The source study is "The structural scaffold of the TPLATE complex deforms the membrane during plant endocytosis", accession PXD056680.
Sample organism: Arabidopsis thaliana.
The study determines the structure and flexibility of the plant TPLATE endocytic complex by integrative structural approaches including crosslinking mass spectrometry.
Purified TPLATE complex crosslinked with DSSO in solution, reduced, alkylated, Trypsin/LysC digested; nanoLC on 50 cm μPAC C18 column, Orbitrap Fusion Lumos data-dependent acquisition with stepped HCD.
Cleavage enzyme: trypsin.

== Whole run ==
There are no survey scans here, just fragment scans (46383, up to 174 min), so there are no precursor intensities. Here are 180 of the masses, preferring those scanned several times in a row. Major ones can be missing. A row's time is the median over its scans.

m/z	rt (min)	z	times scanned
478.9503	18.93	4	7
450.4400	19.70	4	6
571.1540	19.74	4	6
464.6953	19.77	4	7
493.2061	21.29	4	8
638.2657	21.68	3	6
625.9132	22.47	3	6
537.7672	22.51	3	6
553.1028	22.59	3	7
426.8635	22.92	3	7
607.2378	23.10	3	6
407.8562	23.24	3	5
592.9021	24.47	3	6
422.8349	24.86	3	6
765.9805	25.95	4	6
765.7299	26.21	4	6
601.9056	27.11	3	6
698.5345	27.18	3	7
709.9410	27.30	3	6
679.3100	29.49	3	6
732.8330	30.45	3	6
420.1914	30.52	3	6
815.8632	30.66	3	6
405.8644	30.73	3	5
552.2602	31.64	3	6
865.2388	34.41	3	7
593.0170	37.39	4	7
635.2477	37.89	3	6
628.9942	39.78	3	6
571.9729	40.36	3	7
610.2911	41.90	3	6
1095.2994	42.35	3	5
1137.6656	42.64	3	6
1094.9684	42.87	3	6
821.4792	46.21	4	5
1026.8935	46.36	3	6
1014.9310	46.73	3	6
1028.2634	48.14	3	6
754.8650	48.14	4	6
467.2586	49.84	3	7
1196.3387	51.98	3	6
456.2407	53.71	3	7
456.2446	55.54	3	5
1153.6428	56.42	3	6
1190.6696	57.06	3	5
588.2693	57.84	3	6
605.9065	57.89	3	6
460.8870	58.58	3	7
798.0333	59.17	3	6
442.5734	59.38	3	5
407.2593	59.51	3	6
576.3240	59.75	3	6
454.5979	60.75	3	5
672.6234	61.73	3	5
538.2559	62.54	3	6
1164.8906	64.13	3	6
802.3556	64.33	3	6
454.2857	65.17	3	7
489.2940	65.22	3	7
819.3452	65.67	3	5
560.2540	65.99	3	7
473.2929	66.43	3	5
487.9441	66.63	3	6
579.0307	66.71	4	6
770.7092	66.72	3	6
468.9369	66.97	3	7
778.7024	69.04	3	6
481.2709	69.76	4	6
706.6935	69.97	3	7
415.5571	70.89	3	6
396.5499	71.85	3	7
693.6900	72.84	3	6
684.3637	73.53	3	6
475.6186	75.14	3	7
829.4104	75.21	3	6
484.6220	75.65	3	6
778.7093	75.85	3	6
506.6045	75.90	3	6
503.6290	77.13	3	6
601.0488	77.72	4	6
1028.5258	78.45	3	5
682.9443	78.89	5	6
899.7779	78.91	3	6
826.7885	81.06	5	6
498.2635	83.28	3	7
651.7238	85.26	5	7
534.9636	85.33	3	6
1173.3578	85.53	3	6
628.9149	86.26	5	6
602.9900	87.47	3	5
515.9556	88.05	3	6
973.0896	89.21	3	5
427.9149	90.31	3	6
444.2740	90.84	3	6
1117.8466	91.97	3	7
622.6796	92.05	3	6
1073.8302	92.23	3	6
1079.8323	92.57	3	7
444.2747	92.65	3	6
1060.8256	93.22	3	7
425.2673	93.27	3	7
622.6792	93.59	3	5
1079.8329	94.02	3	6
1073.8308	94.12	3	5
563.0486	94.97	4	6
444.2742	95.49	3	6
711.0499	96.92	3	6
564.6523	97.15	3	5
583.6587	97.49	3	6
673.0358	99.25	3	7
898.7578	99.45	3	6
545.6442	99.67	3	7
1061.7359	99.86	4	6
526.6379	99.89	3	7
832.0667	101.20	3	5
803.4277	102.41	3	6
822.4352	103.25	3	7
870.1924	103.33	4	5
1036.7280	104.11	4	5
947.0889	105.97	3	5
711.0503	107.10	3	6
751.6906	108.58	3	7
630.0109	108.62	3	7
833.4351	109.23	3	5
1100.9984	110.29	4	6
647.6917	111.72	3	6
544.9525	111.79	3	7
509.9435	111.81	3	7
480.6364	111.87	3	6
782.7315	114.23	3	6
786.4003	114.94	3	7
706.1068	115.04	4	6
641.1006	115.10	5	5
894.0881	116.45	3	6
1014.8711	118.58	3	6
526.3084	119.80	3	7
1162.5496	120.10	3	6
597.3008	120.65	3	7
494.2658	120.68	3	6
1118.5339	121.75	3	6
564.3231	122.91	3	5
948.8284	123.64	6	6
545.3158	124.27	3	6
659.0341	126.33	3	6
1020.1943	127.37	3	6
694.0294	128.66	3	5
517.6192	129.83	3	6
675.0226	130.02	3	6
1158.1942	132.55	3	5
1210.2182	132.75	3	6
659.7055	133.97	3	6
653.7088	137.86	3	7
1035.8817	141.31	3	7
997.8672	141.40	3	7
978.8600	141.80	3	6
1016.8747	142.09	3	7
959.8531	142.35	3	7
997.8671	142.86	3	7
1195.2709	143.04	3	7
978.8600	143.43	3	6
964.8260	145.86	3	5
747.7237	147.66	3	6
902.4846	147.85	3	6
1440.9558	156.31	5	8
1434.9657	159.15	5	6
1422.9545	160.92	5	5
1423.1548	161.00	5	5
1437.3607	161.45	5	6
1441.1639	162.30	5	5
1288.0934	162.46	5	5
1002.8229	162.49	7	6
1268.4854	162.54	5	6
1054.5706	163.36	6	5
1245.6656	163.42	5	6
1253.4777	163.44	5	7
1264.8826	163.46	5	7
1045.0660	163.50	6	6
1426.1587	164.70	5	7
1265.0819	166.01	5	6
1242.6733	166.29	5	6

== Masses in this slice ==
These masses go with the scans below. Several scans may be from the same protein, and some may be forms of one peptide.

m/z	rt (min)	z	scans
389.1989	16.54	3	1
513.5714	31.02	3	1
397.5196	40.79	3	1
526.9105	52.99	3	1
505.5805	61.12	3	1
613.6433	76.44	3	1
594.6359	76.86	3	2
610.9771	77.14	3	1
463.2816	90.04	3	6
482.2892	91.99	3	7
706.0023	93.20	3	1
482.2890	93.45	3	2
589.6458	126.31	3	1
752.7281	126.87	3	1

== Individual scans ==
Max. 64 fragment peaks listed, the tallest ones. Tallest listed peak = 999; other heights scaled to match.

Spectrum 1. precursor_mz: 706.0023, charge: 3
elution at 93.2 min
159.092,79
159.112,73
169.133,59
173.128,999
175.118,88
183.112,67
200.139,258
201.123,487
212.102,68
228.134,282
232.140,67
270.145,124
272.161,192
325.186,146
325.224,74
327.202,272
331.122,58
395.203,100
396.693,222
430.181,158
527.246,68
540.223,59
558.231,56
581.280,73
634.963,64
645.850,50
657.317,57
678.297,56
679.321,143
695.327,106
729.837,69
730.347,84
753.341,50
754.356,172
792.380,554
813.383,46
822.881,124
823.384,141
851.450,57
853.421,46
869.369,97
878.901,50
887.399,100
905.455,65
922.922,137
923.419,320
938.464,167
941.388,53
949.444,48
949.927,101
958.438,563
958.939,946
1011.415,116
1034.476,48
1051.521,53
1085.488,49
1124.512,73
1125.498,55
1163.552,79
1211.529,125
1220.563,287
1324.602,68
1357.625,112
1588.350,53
Peak annotations:
  175.118 y1
  232.140 y2
  395.203 y3
  581.280 y4
  695.327 y5
  792.380 y6
  396.693 y6++
  905.455 y7
  1163.552 y9
  1220.563 y10
  1357.625 y11
  679.321 y11++
  729.837 y12++
  822.881 y13++
  887.399 y14++
  922.922 y15++
  958.438 y16++
  201.123 b2
  272.161 b3
  1211.529 b11
  1324.602 b12
  678.297 y5-NH3
  878.901 y14-NH3++
  949.444 y16-H2O++
  949.927 y16-NH3++
  183.112 b2-H2O
  325.186 b4-H2O
  173.128 a2
  212.102 internal PN
  159.092 imm W
  823.384 y13++ M+1
  958.939 y16++ M+1
Ranked matches:
#1 SLAAEWTHGEELPNWYGR	firm, 99%
From: Protein PAT1 homolog (PAT1, Q0WPK4)

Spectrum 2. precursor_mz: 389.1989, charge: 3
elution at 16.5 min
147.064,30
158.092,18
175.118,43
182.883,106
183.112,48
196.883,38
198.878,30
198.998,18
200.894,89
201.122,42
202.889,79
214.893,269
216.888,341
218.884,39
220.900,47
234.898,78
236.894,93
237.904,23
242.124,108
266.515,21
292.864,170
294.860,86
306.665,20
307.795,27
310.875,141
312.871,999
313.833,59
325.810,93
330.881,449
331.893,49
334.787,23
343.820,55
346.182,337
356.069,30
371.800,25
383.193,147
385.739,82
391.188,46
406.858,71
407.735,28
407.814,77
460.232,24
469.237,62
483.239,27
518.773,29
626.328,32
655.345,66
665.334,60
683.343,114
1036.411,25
Peak annotations:
  175.118 y1
  346.182 y3
  483.239 y4
  242.124 y4++
  391.188 y8++
  469.237 y9++
  518.773 y10++
  626.328 b6
  683.343 b7
  158.092 y1-NH3
  460.232 y9-H2O++
  665.334 b7-H2O
  201.122 a2
  655.345 a7
  383.193 p-H2O+++
Ranked matches:
#1 EVRPGSGHGNR	firm, 99%
From: Protein PAT1 homolog (PAT1, Q0WPK4)

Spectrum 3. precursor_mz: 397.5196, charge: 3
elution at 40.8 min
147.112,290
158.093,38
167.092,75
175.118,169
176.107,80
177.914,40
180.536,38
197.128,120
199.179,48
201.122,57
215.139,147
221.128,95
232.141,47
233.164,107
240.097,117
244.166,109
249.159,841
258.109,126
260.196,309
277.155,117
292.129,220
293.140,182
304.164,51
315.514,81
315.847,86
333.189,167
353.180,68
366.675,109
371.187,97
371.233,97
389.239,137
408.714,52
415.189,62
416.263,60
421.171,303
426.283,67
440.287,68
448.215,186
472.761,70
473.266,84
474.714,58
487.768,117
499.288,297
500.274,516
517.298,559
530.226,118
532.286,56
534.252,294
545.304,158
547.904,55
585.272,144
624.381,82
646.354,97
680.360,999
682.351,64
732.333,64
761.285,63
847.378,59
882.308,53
Peak annotations:
  175.118 y1
  232.141 y2
  333.189 y3
  448.215 y4
  585.272 y5
  293.140 y5++
  732.333 y6
  366.675 y6++
  847.378 y7
  474.714 y8++
  158.093 y1-NH3
  415.189 y7-H2O++
  530.226 y9-H2O++
  215.139 a2
Ranked matches:
#1 IETDFHDTGR	firm, 99%
From: Protein ENHANCER OF LHP1 1 (EOL1, F4JF14)

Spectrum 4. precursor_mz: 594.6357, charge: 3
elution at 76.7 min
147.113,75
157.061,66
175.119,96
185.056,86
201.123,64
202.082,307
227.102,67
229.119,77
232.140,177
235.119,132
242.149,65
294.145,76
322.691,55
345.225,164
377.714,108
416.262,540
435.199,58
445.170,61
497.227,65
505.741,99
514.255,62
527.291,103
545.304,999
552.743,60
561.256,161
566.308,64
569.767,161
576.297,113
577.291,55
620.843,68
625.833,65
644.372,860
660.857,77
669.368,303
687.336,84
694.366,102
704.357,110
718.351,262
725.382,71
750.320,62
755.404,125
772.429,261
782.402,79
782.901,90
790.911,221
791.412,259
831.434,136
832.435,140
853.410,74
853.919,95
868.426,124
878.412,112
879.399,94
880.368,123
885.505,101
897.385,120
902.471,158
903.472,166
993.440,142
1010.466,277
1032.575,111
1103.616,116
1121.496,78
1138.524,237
Peak annotations:
  175.119 y1
  232.140 y2
  345.225 y3
  416.262 y4
  545.304 y5
  644.372 y6
  322.691 y6++
  772.429 y7
  885.505 y8
  1032.575 y9
  1103.616 y10
  620.843 y11++
  669.368 y12++
  790.911 y14++
  202.082 b2
  445.170 b4
  750.320 b7
  897.385 b8
  1010.466 b9
  505.741 b9++
  1138.524 b10
  569.767 b10++
  527.291 y5-H2O
  755.404 y7-NH3
  377.714 y7-H2O++
  660.857 y12-NH3++
  725.382 y13-NH3++
  782.402 y14-NH3++
  185.056 b2-NH3
  880.368 b8-NH3
  993.440 b9-NH3
  497.227 b9-NH3++
  1121.496 b10-NH3
  561.256 b10-NH3++
  201.123 internal VE-CO
  227.102 internal EP
  229.119 internal VE
  235.119 internal PH
  242.149 internal LQ
  435.199 internal EPHA
  566.308 internal PHAFL
  694.366 internal PHAFLQ
  782.901 y14-NH3++ M+1
  791.412 y14++ M+1
Ranked matches:
#1 SNNEPHAFLQVEALGR	firm, 99%
From: Protein PAT1 homolog (PAT1, Q0WPK4)

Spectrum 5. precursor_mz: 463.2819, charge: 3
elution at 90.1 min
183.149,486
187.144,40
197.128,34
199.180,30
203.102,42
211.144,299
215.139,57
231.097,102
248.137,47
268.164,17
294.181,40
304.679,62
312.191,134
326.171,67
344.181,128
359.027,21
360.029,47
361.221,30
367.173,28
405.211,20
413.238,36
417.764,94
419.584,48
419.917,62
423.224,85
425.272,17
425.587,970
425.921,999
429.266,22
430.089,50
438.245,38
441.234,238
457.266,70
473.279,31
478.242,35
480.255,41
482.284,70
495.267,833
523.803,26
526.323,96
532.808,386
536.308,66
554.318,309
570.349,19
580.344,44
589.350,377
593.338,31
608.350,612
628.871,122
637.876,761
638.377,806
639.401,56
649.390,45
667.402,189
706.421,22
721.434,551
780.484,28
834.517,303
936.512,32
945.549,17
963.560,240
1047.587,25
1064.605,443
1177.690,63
Peak annotations:
  608.350 y5
  304.679 y5++
  721.434 y6
  361.221 y6++
  834.517 y7
  417.764 y7++
  963.560 y8
  482.284 y8++
  312.191 b3
  425.272 b4
  554.318 b5
  667.402 b6
  780.484 b7
  945.549 y8-H2O
  473.279 y8-H2O++
  294.181 b3-H2O
  536.308 b5-H2O
  649.390 b6-H2O
  526.323 a5
Ranked matches:
#1 TPLLELLNPLHK	fair, 75%

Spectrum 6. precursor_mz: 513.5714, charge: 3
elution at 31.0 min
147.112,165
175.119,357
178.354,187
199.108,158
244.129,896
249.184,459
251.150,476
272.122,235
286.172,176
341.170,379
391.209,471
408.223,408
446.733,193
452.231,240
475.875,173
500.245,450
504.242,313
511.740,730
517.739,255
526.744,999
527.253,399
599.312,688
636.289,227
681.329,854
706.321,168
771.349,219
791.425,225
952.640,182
Peak annotations: -
Ranked matches: unknown

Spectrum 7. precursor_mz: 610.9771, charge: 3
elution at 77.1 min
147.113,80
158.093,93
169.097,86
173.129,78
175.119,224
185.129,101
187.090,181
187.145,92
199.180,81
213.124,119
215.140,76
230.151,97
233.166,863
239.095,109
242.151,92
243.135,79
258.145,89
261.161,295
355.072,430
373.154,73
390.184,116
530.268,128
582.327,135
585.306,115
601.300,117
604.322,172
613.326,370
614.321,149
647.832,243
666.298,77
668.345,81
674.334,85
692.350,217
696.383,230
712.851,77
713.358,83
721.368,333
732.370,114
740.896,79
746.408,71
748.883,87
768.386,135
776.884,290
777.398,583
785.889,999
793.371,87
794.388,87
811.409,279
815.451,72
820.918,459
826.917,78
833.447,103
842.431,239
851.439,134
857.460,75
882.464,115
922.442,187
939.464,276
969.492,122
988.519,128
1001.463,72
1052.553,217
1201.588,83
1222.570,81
Peak annotations:
  147.113 y1
  696.383 y6
  811.409 y7
  939.464 y8
  1052.553 y9
  647.832 y11++
  721.368 y12++
  785.889 y13++
  842.431 y14++
  261.161 b2
  794.388 y7-NH3
  922.442 y8-NH3
  712.851 y12-NH3++
  776.884 y13-H2O++
  233.166 a2
  215.140 internal LE-CO
  242.151 internal QL
  243.135 internal LE
  713.358 y12-NH3++ M+1
Ranked matches:
#1 FLEFNQLQDGGH[+57.0215]QLK	fair, 70%
From: Protein PAT1 homolog (PAT1, Q0WPK4), if the peptide is right

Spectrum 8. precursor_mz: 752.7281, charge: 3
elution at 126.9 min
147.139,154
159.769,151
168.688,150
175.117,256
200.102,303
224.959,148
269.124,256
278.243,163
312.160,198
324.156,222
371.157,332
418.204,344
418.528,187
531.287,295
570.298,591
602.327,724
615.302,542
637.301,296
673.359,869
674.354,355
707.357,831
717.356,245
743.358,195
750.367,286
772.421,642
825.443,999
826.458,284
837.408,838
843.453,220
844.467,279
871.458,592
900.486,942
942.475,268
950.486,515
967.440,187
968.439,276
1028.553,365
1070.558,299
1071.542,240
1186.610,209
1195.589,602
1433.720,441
Peak annotations:
  175.117 y1
  418.204 y3
  531.287 y4
  602.327 y5
  673.359 y6
  772.421 y7
  843.453 y8
  900.486 y9
  1028.553 y10
  1186.610 y12
  871.458 b8
  942.475 b9
  1070.558 b10
  825.443 y8-H2O
  826.458 y8-NH3
  950.486 y19-NH3++
  200.102 internal AQ
Ranked matches:
#1 LPEGFEVVAQSAQGAVAALENR	firm, 99%
From: GMP synthase [glutamine-hydrolyzing] (AXX17_At1g57100, A0A178W8M8)

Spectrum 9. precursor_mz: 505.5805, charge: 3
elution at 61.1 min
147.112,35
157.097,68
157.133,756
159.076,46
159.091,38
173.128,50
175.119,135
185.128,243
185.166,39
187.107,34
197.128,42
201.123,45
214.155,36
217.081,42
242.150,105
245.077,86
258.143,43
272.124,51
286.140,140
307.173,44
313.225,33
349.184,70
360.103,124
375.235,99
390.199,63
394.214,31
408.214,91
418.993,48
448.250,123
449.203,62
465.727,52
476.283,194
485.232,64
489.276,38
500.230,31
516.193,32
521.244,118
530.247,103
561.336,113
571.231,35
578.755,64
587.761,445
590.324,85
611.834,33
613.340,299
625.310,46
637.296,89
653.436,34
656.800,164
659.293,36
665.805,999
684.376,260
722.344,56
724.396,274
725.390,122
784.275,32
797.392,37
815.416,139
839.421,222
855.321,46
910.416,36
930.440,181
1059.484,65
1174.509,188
Peak annotations:
  175.119 y1
  375.235 y3
  476.283 y4
  613.340 y5
  307.173 y5++
  684.376 y6
  815.416 y7
  408.214 y7++
  930.440 y8
  465.727 y8++
  1059.484 y9
  530.247 y9++
  1174.509 y10
  587.761 y10++
  637.296 y11++
  665.805 y12++
  722.344 y13++
  185.128 b2
  242.150 b3
  521.244 y9-H2O++
  578.755 y10-H2O++
  656.800 y12-H2O++
  157.133 a2
  214.155 a3
  157.097 internal GV
  173.128 internal SI-CO
  201.123 internal SI
  217.081 internal DE-CO
  245.077 internal DE
  272.124 internal GVD
  360.103 internal DED
Ranked matches:
#1 ALGVDEDMAHTSIR	firm, 99%
From: Cysteine desulfurase, mitochondrial (NIFS1, O49543)

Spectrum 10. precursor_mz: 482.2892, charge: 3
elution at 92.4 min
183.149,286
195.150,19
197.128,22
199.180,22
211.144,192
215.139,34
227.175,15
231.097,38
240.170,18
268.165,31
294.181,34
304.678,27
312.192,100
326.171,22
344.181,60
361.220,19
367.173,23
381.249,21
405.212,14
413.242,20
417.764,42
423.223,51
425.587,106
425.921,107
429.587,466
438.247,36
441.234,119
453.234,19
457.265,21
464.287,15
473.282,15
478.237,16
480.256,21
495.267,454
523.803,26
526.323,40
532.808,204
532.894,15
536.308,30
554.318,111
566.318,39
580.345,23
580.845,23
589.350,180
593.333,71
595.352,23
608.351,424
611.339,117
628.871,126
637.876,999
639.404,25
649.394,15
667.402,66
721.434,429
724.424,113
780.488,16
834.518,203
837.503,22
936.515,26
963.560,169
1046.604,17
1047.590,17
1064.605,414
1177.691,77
Peak annotations: -
Ranked matches: unknown

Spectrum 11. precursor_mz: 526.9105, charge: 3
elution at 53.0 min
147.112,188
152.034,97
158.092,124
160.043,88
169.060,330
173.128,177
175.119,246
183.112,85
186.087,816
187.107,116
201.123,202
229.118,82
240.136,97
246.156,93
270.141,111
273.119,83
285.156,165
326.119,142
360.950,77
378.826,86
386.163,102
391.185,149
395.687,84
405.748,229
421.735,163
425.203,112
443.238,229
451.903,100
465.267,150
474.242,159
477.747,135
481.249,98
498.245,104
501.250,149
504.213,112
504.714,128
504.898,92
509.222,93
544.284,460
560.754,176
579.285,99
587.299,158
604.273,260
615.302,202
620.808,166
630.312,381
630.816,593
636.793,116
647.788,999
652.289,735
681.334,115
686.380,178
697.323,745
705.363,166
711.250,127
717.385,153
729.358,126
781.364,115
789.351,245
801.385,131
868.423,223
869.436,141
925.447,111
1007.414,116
Peak annotations:
  175.119 y1
  652.289 y5
  789.351 y6
  1007.414 y8
  504.213 y8++
  560.754 y9++
  604.273 y10++
  647.788 y11++
  697.323 y12++
  186.087 b2
  285.156 b3
  169.060 b2-NH3
  158.092 a2
  504.714 y8++ M+1
Ranked matches:
#1 GQVSSLSMHPYGC[+57.0215]R	firm, 99%
From: Pumilio homolog 6, chloroplastic (APUM6, Q9C5E7)

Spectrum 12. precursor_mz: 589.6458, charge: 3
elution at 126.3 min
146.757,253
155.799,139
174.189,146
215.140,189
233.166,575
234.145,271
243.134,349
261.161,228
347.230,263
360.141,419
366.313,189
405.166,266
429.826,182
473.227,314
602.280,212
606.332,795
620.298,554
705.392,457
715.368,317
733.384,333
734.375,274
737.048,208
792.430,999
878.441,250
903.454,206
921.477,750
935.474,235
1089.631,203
Peak annotations:
  234.145 y2
  347.230 y3
  606.332 y5
  705.392 y6
  792.430 y7
  921.477 y8
  261.161 b2
  620.298 b5
  733.384 b6
  215.140 y4-NH3++
  903.454 y8-H2O
  602.280 b5-H2O
  715.368 b6-H2O
  233.166 a2
  243.134 internal EI
  360.141 internal TEE
  473.227 internal ITEE
Ranked matches:
#1 FITEEILESVC[+57.0215]VLSK	firm, 99%
From: Pumilio homolog 6, chloroplastic (APUM6, Q9C5E7)

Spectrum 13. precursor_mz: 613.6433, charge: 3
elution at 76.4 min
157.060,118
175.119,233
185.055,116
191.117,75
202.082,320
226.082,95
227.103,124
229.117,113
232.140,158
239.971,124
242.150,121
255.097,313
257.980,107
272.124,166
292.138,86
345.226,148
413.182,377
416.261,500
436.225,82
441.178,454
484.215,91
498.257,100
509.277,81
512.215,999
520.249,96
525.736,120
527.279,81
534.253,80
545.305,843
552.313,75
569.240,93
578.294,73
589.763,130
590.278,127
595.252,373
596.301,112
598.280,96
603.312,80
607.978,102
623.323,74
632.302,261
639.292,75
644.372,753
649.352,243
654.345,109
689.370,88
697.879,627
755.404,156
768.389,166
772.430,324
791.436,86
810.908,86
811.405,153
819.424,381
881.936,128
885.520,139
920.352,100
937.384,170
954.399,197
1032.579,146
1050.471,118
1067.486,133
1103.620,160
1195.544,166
Against scan 4, the neutral mass is about 57.02 Da heavier. The peaks in common include that scan's y3, y4, y5, y6, y7, y8, y9 and y10. Moved by the same mass, divided by the ion's charge: scan 4's b8 to 954.399, b9 to 1067.486, b9++ to 534.253, b10 to 1195.544, b10++ to 598.280.
Peak annotations:
  175.119 y1
  232.140 y2
  345.226 y3
  416.261 y4
  545.305 y5
  644.372 y6
  772.430 y7
  885.520 y8
  1032.579 y9
  1103.620 y10
  552.313 y10++
  649.352 y11++
  697.879 y12++
  819.424 y14++
  202.082 b2
  954.399 b8
  1067.486 b9
  534.253 b9++
  1195.544 b10
  598.280 b10++
  755.404 y7-NH3
  689.370 y12-NH3++
  810.908 y14-NH3++
  185.055 b2-NH3
  937.384 b8-NH3
  1050.471 b9-NH3
  525.736 b9-NH3++
  589.763 b10-NH3++
  639.292 b11-NH3++
  227.103 internal EP
  229.117 internal VE
  242.150 internal LQ
  292.138 internal PH[+57.0215]
  811.405 y14-NH3++ M+1
Ranked matches:
#1 SNNEPH[+57.0215]AFLQVEALGR	good, 90%
From: Protein PAT1 homolog (PAT1, Q0WPK4)

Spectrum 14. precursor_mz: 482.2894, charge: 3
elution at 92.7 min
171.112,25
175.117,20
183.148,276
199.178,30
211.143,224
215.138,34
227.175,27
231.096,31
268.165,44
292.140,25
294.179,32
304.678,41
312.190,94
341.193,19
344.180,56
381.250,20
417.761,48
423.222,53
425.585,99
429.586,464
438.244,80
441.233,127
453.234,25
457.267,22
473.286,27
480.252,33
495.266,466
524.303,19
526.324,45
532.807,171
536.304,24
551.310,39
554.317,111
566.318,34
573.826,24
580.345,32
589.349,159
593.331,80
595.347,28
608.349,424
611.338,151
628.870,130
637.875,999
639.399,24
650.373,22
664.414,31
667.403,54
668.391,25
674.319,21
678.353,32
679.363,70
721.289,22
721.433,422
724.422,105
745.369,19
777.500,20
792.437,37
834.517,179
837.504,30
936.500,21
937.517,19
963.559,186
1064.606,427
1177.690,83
Peak annotations: -
Ranked matches: unidentified

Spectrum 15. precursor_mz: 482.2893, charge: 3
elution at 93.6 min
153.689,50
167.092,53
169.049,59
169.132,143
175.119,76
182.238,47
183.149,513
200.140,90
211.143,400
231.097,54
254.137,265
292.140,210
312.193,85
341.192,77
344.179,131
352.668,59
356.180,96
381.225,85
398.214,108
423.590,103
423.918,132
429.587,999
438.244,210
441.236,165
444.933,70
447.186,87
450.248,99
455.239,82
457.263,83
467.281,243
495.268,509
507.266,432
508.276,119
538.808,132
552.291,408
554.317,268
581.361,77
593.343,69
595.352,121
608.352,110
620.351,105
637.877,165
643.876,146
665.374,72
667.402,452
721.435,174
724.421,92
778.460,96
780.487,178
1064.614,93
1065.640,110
Peak annotations: -
Ranked matches: not identified

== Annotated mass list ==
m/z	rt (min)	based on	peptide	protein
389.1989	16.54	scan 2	EVRPGSGHGNR	PAT1
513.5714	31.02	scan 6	not assigned	-
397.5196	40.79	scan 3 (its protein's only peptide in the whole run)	IETDFHDTGR	EOL1 (rests on one peptide)
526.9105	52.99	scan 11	GQVSSLSMHPYGC[+57.0215]R	APUM6
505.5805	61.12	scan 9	ALGVDEDMAHTSIR	NIFS1
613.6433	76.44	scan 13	SNNEPH[+57.0215]AFLQVEALGR	PAT1
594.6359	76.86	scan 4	SNNEPHAFLQVEALGR	PAT1
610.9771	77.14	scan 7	FLEFNQLQDGGH[+57.0215]QLK (uncertain)	PAT1, if the peptide is right
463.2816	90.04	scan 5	TPLLELLNPLHK (uncertain)	-
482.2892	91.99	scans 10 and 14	not assigned	-
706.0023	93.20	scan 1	SLAAEWTHGEELPNWYGR	PAT1
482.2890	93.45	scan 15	not assigned	-
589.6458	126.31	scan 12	FITEEILESVC[+57.0215]VLSK	APUM6
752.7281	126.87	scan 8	LPEGFEVVAQSAQGAVAALENR	GMP synthase [glutamine-hydrolyzing] (A0A178W8M8)

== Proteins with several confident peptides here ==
- Scans 1, 2, 4 and 13: 3 peptides of Protein PAT1 homolog (PAT1, Q0WPK4). These scans cover residues 117-134, 357-367 and 451-466 of its 793 residues. Scan 7 may belong here too.
- Scans 11 and 12: 2 peptides of Pumilio homolog 6, chloroplastic (APUM6, Q9C5E7). These scans cover residues 679-692 and 709-723 of its 861 residues.